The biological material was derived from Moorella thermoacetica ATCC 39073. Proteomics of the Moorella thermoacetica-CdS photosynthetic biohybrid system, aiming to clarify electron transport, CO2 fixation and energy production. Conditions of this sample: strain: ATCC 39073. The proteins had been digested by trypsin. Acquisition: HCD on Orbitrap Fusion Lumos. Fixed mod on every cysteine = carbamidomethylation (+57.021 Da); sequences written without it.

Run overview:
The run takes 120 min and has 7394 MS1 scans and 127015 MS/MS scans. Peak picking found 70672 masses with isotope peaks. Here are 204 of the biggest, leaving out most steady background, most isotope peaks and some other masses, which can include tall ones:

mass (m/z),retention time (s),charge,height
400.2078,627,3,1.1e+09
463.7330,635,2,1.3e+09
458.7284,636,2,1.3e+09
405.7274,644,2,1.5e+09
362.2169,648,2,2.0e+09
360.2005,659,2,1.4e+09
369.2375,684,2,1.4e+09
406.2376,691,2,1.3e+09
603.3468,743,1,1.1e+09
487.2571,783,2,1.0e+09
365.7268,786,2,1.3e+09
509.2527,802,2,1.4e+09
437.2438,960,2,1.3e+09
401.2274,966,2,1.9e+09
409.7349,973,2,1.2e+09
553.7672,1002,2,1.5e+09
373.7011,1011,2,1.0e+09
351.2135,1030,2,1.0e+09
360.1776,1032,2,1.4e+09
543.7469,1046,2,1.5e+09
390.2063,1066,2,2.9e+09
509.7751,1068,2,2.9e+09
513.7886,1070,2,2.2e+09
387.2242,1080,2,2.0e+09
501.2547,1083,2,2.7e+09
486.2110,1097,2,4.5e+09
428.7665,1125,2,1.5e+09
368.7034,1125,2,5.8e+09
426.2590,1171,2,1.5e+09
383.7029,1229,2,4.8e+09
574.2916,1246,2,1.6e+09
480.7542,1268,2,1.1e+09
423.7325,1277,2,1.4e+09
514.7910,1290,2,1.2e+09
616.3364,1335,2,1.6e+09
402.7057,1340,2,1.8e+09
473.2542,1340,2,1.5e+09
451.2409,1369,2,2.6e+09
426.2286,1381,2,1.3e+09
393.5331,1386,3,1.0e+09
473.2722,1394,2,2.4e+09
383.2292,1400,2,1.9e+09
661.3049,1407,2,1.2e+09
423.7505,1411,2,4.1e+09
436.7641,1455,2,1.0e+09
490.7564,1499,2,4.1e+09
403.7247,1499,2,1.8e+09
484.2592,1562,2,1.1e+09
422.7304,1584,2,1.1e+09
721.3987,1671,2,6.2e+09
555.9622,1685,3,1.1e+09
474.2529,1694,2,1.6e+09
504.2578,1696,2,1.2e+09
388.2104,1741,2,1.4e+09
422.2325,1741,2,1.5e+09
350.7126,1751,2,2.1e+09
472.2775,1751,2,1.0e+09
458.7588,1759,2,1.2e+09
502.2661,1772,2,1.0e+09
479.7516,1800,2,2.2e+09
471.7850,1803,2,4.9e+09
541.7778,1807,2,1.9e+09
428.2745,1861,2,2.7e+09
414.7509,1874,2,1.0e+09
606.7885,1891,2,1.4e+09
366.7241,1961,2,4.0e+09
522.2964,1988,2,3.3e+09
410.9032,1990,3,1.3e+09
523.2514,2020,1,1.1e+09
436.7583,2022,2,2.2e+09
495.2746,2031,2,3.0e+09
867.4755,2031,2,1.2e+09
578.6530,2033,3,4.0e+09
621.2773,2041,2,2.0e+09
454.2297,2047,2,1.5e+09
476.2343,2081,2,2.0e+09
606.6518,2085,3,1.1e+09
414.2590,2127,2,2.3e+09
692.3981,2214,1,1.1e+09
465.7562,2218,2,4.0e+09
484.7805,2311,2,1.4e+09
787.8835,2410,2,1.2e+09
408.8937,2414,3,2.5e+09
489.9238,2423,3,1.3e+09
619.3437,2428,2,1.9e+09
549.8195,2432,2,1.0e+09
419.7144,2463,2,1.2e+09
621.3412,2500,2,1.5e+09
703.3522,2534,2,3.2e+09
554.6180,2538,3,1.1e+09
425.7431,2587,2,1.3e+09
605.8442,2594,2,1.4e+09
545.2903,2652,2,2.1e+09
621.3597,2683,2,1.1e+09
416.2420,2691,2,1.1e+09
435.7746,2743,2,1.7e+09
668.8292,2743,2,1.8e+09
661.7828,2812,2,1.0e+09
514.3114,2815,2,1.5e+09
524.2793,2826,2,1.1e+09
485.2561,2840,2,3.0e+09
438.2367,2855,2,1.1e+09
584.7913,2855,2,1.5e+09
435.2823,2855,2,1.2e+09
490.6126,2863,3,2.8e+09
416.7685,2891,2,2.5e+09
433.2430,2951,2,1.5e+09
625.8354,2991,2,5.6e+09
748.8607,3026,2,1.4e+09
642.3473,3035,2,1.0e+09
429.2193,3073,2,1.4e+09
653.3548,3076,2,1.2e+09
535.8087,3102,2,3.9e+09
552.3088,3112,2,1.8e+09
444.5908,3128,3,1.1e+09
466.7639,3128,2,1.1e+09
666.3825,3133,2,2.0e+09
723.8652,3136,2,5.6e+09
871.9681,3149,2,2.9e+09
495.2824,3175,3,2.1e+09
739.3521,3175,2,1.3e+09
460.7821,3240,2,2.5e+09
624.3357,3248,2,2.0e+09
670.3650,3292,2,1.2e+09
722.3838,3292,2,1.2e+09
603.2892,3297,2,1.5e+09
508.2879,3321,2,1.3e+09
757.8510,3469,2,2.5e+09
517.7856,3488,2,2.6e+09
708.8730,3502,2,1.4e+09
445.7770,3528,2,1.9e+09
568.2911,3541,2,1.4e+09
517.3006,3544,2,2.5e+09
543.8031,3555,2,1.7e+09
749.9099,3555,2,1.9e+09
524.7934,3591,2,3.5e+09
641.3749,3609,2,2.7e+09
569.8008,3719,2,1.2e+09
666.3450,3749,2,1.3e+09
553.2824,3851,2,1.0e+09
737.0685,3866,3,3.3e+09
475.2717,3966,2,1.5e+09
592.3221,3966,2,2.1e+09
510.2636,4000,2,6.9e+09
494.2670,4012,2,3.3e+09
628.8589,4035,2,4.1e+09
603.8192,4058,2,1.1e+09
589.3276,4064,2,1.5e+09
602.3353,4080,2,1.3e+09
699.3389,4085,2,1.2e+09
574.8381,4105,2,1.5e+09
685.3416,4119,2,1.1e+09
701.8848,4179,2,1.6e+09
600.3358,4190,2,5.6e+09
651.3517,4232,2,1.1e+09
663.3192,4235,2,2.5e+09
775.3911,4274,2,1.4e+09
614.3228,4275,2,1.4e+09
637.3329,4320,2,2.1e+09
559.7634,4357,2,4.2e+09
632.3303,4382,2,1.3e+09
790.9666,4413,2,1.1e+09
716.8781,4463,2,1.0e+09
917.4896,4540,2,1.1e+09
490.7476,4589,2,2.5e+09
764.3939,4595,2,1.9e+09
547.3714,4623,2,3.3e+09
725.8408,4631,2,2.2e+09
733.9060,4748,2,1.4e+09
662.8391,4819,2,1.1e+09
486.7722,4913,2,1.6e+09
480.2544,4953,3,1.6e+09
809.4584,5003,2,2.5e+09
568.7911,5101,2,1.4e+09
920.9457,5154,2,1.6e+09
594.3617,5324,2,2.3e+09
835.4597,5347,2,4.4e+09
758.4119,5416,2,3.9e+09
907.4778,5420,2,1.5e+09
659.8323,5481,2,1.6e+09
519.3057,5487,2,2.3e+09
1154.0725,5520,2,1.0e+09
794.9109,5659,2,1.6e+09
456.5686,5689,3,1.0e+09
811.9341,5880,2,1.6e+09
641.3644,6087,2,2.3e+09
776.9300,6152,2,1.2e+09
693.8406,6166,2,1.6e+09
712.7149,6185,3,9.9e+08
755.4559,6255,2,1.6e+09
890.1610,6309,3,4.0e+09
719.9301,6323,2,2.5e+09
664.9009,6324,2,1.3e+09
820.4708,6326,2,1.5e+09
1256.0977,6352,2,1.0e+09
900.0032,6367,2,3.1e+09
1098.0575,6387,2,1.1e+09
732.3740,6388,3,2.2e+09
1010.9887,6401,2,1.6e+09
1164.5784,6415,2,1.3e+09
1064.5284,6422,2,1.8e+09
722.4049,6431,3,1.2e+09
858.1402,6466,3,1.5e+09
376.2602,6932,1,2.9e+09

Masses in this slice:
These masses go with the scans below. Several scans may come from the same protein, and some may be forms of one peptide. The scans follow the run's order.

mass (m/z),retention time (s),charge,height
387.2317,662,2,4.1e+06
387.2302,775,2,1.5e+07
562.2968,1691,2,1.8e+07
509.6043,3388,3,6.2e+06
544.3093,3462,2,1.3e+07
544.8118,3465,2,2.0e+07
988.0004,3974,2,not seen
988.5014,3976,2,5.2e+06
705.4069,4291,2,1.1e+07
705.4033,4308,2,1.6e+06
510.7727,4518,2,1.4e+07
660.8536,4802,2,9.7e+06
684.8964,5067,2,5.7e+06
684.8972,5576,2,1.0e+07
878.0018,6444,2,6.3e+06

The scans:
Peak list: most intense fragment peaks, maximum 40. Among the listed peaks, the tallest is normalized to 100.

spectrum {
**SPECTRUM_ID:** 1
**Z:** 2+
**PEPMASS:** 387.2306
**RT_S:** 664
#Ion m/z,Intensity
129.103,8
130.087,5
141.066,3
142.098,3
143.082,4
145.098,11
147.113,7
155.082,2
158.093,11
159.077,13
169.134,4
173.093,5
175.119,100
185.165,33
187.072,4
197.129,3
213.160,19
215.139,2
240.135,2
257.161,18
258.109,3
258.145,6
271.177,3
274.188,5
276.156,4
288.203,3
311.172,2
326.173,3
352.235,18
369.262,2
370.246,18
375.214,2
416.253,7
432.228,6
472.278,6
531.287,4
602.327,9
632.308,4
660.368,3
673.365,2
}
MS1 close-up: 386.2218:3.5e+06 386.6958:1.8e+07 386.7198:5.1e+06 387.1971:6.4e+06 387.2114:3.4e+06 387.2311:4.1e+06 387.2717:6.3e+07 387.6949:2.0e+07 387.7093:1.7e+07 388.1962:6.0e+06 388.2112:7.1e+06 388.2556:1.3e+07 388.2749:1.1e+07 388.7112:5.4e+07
Peak annotations:
- y1 +K, 147.113
- b3 +KIQ, 370.246
- y1-H2O, 129.103
- y1-NH3, 130.087
- b3-H2O, 352.235
Best candidate: KIQAEGK, probability 0.65
Source protein: Putative chromosome-partitioning protein ParB (parB, A0A1J5P0L2, Neomoorella thermoacetica), if the peptide is right

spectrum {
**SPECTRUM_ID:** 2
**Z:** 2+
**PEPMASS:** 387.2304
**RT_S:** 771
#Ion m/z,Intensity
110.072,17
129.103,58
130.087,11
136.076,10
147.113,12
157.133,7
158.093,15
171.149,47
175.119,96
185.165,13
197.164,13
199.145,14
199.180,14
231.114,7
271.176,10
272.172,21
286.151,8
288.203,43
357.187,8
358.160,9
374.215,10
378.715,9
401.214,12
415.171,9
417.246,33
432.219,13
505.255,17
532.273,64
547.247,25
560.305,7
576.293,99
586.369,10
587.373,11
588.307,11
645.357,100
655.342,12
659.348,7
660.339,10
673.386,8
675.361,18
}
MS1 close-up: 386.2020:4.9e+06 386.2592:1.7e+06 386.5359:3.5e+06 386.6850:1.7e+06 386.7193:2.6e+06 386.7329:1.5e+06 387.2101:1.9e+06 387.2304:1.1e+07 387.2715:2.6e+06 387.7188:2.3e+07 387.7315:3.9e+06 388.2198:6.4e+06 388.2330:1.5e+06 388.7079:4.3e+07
Peak annotations:
- y1 +K, 147.113
- y5, 532.273
- y6 +I, 645.357
- y1-H2O, 129.103
- y1-NH3, 130.087
- prec-NH3^2+, 378.715
Best candidate: KIQAEGK, probability 0.95
Source protein: Putative chromosome-partitioning protein ParB (parB, A0A1J5P0L2, Neomoorella thermoacetica)
Probable second peptide in the scan: VVAMAQR (2+, m/z 387.72): y1 175.119, b2 199.145, y3 374.215, y4 505.255, y5 576.293, y6 675.361

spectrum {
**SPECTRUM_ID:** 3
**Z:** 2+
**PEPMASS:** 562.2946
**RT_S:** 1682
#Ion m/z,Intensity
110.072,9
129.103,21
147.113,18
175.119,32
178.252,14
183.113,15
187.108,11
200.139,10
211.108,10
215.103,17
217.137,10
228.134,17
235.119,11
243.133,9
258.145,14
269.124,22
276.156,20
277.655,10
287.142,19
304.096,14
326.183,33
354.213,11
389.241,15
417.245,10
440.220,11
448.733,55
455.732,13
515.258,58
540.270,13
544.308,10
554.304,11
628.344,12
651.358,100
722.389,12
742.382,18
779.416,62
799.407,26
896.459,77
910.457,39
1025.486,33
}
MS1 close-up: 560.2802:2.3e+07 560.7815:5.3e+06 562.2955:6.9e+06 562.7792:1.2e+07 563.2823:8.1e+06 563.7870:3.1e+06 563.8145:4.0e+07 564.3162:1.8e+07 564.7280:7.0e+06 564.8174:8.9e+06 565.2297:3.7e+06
Peak annotations:
- y1 +R, 175.119
- y5, 515.258
- y6 +I, 628.344
- y7 +N, 742.382
- y8 +G, 799.407
- y9 +P, 896.459
- y9^2+, 448.733
- b2 +LN, 228.134
- b2-NH3, 211.108
- a2, 200.139
- int. NPG, 269.124
Best candidate: LNPGNIGGPER, probability 0.99
Source protein: 4-hydroxy-3-methylbut-2-en-1-yl diphosphate synthase (flavodoxin) (ispG, Q2RJN2)

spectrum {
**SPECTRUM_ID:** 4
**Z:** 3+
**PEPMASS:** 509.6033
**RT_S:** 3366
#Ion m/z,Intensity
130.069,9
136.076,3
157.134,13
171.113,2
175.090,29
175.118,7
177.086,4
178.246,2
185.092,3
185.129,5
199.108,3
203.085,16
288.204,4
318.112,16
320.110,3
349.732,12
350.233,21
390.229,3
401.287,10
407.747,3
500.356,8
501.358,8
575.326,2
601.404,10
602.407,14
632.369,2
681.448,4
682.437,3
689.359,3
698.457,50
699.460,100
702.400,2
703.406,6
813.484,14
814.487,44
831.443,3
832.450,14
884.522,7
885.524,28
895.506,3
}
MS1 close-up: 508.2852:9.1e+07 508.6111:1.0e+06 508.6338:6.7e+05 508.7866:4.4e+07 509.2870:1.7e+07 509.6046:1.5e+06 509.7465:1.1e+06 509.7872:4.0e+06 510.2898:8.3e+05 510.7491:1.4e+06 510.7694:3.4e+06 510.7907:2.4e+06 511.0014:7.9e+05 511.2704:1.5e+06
Peak annotations:
- y1 +R, 175.118
- y7, 689.359
- y11^2+, 575.326
- imm(Y), 136.076
Best candidate: VDYPLHLGVTEAGR, probability 0.60
Source protein: 4-hydroxy-3-methylbut-2-en-1-yl diphosphate synthase (flavodoxin) (ispG, Q2RJN2), if the peptide is right
Probable second peptide in the scan: MADPTVILR (2+, m/z 508.28): b2 203.085, y2 288.204, b3 318.112, y3 401.287, y4 500.356, y5 601.404, y6 698.457, y7 813.484, y8 884.522

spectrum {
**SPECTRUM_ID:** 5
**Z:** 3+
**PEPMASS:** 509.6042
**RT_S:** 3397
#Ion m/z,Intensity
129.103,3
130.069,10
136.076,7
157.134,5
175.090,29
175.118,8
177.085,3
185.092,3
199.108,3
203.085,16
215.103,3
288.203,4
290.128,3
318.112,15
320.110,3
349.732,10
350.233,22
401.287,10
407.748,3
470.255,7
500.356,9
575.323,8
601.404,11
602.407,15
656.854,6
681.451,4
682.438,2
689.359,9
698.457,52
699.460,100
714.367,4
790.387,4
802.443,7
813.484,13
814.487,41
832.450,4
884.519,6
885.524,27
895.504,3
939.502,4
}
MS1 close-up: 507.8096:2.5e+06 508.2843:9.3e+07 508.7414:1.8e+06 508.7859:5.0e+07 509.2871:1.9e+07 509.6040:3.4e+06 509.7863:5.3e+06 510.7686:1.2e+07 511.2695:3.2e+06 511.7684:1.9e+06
Peak annotations:
- y1 +R, 175.118
- y7, 689.359
- y8 +L, 802.443
- y9 +H, 939.502
- y9^2+, 470.255
- y11^2+ +PL, 575.323
- y12^2+ +Y, 656.854
- y13^2+ +D, 714.367
- b2 +VD, 215.103
- imm(Y), 136.076
Best candidate: VDYPLHLGVTEAGR, probability 0.90
Source protein: 4-hydroxy-3-methylbut-2-en-1-yl diphosphate synthase (flavodoxin) (ispG, Q2RJN2)
Probable second peptide in the scan: MADPTVILR (2+, m/z 508.28): b2 203.085, y2 288.203, b3 318.112, y3 401.287, y4 500.356, y5 601.404, y6 698.457, y7 813.484, y8 884.519

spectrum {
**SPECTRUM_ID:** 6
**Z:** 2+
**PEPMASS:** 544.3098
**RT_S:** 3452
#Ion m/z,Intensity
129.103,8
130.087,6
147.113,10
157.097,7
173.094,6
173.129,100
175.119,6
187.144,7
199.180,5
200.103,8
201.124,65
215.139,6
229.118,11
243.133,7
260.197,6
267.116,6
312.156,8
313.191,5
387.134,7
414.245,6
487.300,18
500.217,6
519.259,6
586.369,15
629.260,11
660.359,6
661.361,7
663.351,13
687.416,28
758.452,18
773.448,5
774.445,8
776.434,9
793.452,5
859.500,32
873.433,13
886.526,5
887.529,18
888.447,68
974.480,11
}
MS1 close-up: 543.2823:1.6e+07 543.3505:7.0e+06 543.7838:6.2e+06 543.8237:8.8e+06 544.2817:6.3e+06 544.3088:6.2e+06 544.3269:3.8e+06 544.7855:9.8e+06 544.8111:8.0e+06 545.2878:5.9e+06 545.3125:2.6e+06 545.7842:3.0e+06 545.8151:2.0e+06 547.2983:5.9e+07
Peak annotations:
- y1 +R, 175.119
- y4 +AQI, 487.300
- y5 +V, 586.369
- y6 +T, 687.416
- y7 +A, 758.452
- y8 +T, 859.500
- b2 +DI, 229.118
- b3-H2O, 312.156
- a2, 201.124
Best candidate: DITATVAQIR, probability 0.99
Source protein: 4-hydroxy-3-methylbut-2-en-1-yl diphosphate synthase (flavodoxin) (ispG, Q2RJN2)

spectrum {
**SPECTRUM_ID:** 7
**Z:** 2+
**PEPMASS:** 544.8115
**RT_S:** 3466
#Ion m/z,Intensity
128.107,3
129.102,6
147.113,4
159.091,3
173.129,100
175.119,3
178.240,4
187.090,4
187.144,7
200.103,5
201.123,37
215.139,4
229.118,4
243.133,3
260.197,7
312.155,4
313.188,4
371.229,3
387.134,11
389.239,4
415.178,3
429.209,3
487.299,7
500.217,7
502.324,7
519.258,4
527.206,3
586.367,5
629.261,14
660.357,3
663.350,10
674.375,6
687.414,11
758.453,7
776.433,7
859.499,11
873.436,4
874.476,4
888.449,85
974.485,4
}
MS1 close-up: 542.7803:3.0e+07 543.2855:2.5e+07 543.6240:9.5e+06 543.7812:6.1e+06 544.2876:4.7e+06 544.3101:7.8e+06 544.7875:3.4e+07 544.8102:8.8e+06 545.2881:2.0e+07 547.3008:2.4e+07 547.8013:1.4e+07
Peak annotations:
- y1 +R, 175.119
- y4 +AQI, 487.299
- y5 +V, 586.367
- y6 +T, 687.414
- y7 +A, 758.453
- y8 +T, 859.499
- b2 +DI, 229.118
- b3-H2O, 312.155
- a2, 201.123
- int. AQI, 313.188
Best candidate: DITATVAQIR with an M+1 precursor, probability 0.99
Source protein: 4-hydroxy-3-methylbut-2-en-1-yl diphosphate synthase (flavodoxin) (ispG, Q2RJN2)

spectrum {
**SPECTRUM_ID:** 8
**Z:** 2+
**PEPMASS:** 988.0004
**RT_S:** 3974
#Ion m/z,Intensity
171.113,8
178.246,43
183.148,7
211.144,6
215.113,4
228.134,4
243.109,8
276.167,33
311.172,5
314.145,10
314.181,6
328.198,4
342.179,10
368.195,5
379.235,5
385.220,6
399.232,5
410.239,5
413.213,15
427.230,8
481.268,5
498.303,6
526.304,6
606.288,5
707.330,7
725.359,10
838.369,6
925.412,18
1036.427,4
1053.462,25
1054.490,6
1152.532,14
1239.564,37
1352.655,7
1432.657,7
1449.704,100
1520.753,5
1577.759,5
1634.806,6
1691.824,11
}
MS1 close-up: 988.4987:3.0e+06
Peak annotations:
- y2 +TR, 276.167
- y5 +NTD, 606.288
- y6 +T, 707.330
- y7 +M, 838.369
- y8 +S, 925.412
- y9 +Q, 1053.462
- y10 +V, 1152.532
- y11 +S, 1239.564
- y12 +I, 1352.655
- y13 +P, 1449.704
- y13^2+, 725.359
- y14 +A, 1520.753
- y15 +G, 1577.759
- y16 +G, 1634.806
- y17 +G, 1691.824
- b2 +VA, 171.113
- b7, 526.304
- y9-NH3, 1036.427
- y13-NH3, 1432.657
- a7, 498.303
- int. PI-CO, 183.148
- int. PI, 211.144
- int. VQ, 228.134
- int. GGGA, 243.109
Best candidate: VAIGGGAPISVQSMTNTDTR, probability 0.99
Source protein: 4-hydroxy-3-methylbut-2-en-1-yl diphosphate synthase (flavodoxin) (ispG, Q2RJN2)

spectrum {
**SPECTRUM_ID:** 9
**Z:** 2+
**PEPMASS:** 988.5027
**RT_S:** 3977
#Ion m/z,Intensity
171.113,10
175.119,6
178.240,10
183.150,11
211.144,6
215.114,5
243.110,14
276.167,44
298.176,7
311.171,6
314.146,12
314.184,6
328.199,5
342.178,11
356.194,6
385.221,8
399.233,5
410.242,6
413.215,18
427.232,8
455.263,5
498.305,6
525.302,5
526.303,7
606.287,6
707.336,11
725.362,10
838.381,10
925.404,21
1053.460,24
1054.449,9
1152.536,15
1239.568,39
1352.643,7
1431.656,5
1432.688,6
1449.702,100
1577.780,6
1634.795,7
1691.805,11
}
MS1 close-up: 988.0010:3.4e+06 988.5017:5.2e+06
Peak annotations:
- y1 +R, 175.119
- y2 +T, 276.167
- y5 +NTD, 606.287
- y6 +T, 707.336
- y7 +M, 838.381
- y8 +S, 925.404
- y9 +Q, 1053.460
- y10 +V, 1152.536
- y11 +S, 1239.568
- y12 +I, 1352.643
- y13 +P, 1449.702
- y13^2+, 725.362
- y15 +GA, 1577.780
- y16 +G, 1634.795
- y17 +G, 1691.805
- b2 +VA, 171.113
- b6, 455.263
- b7 +A, 526.303
- y13-NH3, 1432.688
- a7, 498.305
- int. PI-CO, 183.150
- int. PI, 211.144
- int. GGGA, 243.110
- int. PIS, 298.176
- int. PISVQ, 525.302
Best candidate: VAIGGGAPISVQSMTNTDTR with an M+1 precursor, probability 0.99
Source protein: 4-hydroxy-3-methylbut-2-en-1-yl diphosphate synthase (flavodoxin) (ispG, Q2RJN2)

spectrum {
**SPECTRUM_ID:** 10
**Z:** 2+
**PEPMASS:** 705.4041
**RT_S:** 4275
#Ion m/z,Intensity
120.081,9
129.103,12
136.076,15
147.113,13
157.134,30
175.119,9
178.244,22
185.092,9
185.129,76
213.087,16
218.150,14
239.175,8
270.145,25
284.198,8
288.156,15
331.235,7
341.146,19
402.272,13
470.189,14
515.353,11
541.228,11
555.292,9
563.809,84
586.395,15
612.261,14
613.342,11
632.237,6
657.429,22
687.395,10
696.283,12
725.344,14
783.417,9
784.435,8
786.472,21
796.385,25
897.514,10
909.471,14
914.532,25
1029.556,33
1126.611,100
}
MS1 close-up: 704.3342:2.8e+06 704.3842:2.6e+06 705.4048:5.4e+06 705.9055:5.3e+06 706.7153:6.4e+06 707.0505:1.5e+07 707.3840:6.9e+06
Peak annotations:
- y1 +K, 147.113
- y2 +A, 218.150
- y3 +L, 331.235
- y4 +A, 402.272
- y5 +L, 515.353
- y6 +A, 586.395
- y7 +A, 657.429
- y8 +E, 786.472
- y9 +Q, 914.532
- y10 +D, 1029.556
- y11 +P, 1126.611
- y11^2+, 563.809
- y12^2+ +V, 613.342
- b2 +LA, 185.129
- b3 +V, 284.198
- y1-H2O, 129.103
- y11-NH3^2+, 555.292
- a2, 157.134
- int. PD-CO, 185.092
- int. PD, 213.087
- int. PDQ, 341.146
- int. PDQE, 470.189
- int. PDQEA, 541.228
- int. PDQEAA, 612.261
Best candidate: LAVPDQEAALALAK, probability 0.99
Source protein: 4-hydroxy-3-methylbut-2-en-1-yl diphosphate synthase (flavodoxin) (ispG, Q2RJN2)

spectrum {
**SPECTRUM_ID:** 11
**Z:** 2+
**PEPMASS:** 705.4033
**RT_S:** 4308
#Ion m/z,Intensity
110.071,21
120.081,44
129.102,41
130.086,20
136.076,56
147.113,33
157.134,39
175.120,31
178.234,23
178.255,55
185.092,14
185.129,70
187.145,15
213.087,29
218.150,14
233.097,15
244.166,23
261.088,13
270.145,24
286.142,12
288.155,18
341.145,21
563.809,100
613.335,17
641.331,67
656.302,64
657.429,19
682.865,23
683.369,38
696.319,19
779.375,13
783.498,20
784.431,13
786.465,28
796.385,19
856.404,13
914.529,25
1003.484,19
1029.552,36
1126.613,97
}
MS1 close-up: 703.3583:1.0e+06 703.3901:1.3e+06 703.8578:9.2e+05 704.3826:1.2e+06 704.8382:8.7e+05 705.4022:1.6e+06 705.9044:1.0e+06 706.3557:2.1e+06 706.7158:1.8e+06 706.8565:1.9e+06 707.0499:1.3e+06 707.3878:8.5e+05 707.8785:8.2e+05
The same precursor as scan 10. Shared peaks include that scan's y1, y2, y7, y8, y9, y10, y11 and y11^2+.
Peak annotations:
- y1 +K, 147.113
- y2 +A, 218.150
- y7, 657.429
- y8 +E, 786.465
- y9 +Q, 914.529
- y10 +D, 1029.552
- y11 +P, 1126.613
- y11^2+, 563.809
- b2 +LA, 185.129
- y1-H2O, 129.102
- y1-NH3, 130.086
- a2, 157.134
- int. PDQ, 341.145
Best candidate: LAVPDQEAALALAK, probability 0.99
Source protein: 4-hydroxy-3-methylbut-2-en-1-yl diphosphate synthase (flavodoxin) (ispG, Q2RJN2)

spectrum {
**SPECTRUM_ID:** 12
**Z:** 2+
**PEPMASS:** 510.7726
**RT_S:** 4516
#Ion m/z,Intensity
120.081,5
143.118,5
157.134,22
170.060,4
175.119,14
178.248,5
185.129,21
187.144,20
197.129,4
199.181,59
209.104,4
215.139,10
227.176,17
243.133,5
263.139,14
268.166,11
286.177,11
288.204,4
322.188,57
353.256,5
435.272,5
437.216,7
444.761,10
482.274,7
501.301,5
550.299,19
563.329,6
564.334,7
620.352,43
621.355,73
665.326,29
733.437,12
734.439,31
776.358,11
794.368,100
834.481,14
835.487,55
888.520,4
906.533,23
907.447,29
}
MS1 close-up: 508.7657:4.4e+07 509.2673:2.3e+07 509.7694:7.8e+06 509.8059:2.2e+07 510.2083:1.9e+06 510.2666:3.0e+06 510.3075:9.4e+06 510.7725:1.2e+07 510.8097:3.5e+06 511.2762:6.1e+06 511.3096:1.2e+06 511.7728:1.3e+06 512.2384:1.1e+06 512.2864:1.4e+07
Peak annotations:
- y1 +R, 175.119
- y2 +F, 322.188
- y3 +D, 437.216
- y4 +L, 550.299
- y5 +D, 665.326
- y6 +E, 794.368
- y7 +L, 907.447
- b2 +LL, 227.176
- y6-H2O, 776.358
- a2, 199.181
- int. LE-CO, 215.139
- int. LE, 243.133
- imm(F), 120.081
Best candidate: LLEDLDFR, probability 0.99
Source protein: 4-hydroxy-3-methylbut-2-en-1-yl diphosphate synthase (flavodoxin) (ispG, Q2RJN2)
Probable second peptide in the scan: LATLGQFLR (2+, m/z 509.80): b2 185.129, b3 286.177, y2 288.204, y3 435.272, y4 563.329, y5 620.352, y6 733.437, y7 834.481

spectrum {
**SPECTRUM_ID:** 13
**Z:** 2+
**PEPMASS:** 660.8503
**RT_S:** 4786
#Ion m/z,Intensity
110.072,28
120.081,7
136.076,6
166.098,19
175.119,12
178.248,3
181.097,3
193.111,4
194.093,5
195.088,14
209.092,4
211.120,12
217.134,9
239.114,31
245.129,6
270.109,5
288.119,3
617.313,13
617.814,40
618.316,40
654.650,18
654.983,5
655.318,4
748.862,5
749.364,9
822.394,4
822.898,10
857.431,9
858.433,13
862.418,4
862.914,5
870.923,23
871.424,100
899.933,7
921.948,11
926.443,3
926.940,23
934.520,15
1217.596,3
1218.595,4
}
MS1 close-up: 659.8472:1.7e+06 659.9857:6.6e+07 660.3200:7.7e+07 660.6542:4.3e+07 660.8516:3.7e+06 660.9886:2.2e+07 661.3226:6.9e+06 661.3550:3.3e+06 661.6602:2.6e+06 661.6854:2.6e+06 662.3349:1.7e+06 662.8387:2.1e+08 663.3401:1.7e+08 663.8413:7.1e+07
Peak annotations:
- y1 +R, 175.119
- y8, 934.520
- b3 +ASE, 288.119
- b3-H2O, 270.109
- imm(Y), 136.076
Best candidate: ASEVPLMLAAYR, probability 0.90
Source protein: 4-hydroxy-3-methylbut-2-en-1-yl diphosphate synthase (flavodoxin) (ispG, Q2RJN2)

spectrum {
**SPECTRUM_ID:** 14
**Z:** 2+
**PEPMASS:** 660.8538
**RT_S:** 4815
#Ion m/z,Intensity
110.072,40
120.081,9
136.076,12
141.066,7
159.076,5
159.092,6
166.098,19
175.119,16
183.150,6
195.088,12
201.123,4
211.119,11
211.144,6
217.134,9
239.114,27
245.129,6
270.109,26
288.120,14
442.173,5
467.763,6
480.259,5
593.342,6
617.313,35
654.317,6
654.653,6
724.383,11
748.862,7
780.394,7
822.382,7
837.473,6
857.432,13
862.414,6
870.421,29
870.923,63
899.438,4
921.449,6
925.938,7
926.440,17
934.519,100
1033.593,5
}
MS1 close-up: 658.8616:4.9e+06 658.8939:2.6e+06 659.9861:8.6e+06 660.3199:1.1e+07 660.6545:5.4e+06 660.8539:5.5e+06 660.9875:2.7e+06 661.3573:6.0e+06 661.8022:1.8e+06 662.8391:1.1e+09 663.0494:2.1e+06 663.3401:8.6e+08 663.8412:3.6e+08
Same precursor as scan 13 and at about the same time. The peaks in common include that scan's b3, y1 and y8.
Peak annotations:
- y1 +R, 175.119
- y4 +AAY, 480.259
- y5 +L, 593.342
- y6 +M, 724.383
- y7 +L, 837.473
- y8 +P, 934.519
- y8^2+, 467.763
- y9 +V, 1033.593
- b2 +AS, 159.076
- b3 +E, 288.120
- b2-H2O, 141.066
- b3-H2O, 270.109
- imm(Y), 136.076
Best candidate: ASEVPLMLAAYR, probability 0.99
Source protein: 4-hydroxy-3-methylbut-2-en-1-yl diphosphate synthase (flavodoxin) (ispG, Q2RJN2)

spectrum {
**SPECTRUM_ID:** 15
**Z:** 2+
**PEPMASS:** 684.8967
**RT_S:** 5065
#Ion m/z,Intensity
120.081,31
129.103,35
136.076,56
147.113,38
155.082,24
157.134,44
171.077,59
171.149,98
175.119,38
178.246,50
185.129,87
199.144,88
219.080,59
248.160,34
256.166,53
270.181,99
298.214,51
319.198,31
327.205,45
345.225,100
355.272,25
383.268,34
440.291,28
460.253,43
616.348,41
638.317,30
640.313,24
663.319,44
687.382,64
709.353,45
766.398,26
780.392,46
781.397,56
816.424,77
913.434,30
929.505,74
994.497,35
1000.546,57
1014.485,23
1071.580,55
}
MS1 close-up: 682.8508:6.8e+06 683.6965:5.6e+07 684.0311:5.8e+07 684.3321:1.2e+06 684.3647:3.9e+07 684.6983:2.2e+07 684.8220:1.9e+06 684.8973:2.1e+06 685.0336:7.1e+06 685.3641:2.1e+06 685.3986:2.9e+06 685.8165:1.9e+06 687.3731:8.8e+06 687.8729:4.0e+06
Peak annotations:
- y1 +R, 175.119
- y3 +GL, 345.225
- y4 +D, 460.253
- y6 +GV, 616.348
- y7 +A, 687.382
- y8 +E, 816.424
- y9 +L, 929.505
- y10 +A, 1000.546
- y11 +A, 1071.580
- b2 +LA, 185.129
- b3 +L, 298.214
- b5 +AA, 440.291
- a2, 157.134
- int. ALA, 256.166
- int. ALAA, 327.205
Best candidate: LALAALEAGVDGLR, probability 0.99
Source protein: 4-hydroxy-3-methylbut-2-en-1-yl diphosphate synthase (flavodoxin) (ispG, Q2RJN2)
Probable second peptide in the scan: VVALLGPATSGATMAASTMATK (3+, m/z 683.70): y1 147.113, b2 199.144, y2 248.160, b3 270.181, y3 319.198, b4 383.268, y6 638.317, y7 709.353, y8 780.392

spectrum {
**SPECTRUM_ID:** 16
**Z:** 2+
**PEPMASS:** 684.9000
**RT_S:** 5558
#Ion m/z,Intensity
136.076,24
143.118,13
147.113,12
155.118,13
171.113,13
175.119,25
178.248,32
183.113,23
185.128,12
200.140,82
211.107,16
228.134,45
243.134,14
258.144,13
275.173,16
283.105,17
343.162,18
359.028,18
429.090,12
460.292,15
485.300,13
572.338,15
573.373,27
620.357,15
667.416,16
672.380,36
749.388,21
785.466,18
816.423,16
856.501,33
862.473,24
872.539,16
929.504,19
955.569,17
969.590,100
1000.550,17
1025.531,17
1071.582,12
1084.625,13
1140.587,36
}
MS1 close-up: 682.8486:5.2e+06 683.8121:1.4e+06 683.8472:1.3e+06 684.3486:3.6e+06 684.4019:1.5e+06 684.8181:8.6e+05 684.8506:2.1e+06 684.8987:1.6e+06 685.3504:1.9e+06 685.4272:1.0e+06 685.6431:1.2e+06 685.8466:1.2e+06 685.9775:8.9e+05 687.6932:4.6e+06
Same precursor as scan 15, but 8 min later. Shared peaks include that scan's b2, y1, y8, y9, y10 and y11.
Peak annotations:
- y1 +R, 175.119
- y8, 816.423
- y9 +L, 929.504
- y10 +A, 1000.550
- y11 +A, 1071.582
- b2 +LA, 185.128
Best candidate: LALAALEAGVDGLR, probability 0.90
Source protein: 4-hydroxy-3-methylbut-2-en-1-yl diphosphate synthase (flavodoxin) (ispG, Q2RJN2)

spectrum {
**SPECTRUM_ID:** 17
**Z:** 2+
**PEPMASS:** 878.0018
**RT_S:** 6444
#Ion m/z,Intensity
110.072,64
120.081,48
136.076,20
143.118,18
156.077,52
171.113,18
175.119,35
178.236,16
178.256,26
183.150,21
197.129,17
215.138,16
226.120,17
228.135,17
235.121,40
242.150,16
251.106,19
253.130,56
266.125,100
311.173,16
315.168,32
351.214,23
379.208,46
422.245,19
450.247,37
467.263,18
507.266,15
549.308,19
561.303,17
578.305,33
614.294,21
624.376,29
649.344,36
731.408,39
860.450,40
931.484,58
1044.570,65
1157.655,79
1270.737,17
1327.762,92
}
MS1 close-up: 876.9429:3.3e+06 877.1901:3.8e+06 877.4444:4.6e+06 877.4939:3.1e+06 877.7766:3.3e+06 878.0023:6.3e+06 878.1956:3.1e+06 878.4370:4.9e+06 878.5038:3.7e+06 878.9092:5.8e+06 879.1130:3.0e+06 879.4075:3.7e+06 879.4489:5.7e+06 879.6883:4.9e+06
Peak annotations:
- y1 +R, 175.119
- y5, 561.303
- y7 +GI, 731.408
- y8 +E, 860.450
- y9 +A, 931.484
- y10 +L, 1044.570
- y11 +L, 1157.655
- y12 +I, 1270.737
- y13 +G, 1327.762
- b4, 315.168
- b6-H2O, 467.263
- int. AVG, 228.135
Best candidate: SAVGIGILLAEGIGDTIR, probability 0.99
Source protein: 4-hydroxy-3-methylbut-2-en-1-yl diphosphate synthase (flavodoxin) (ispG, Q2RJN2)

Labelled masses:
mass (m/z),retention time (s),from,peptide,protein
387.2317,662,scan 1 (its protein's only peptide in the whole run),KIQAEGK (uncertain),"parB, if the peptide is right (rests on one peptide)"
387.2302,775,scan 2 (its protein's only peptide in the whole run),KIQAEGK,parB (rests on one peptide)
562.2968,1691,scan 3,LNPGNIGGPER,ispG
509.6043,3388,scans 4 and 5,VDYPLHLGVTEAGR,ispG
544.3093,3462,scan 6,DITATVAQIR,ispG
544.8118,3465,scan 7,DITATVAQIR with an M+1 precursor,ispG
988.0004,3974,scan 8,VAIGGGAPISVQSMTNTDTR,ispG
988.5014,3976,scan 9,VAIGGGAPISVQSMTNTDTR with an M+1 precursor,ispG
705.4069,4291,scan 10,LAVPDQEAALALAK,ispG
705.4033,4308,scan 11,LAVPDQEAALALAK,ispG
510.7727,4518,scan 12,LLEDLDFR,ispG
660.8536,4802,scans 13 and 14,ASEVPLMLAAYR,ispG
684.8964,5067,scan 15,LALAALEAGVDGLR,ispG
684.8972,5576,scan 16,LALAALEAGVDGLR,ispG
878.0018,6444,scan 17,SAVGIGILLAEGIGDTIR,ispG

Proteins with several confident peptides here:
- Scans 3, 5, 6, 7, 8, 9, 10, 11, 12, 13, 14, 15, 16 and 17: 9 peptides of 4-hydroxy-3-methylbut-2-en-1-yl diphosphate synthase (flavodoxin) (ispG, Q2RJN2). These scans cover residues 16-45, 57-70, 89-113, 163-170, 178-189, 195-208 and 216-233 of its 359 residues. Scan 4 may belong here too.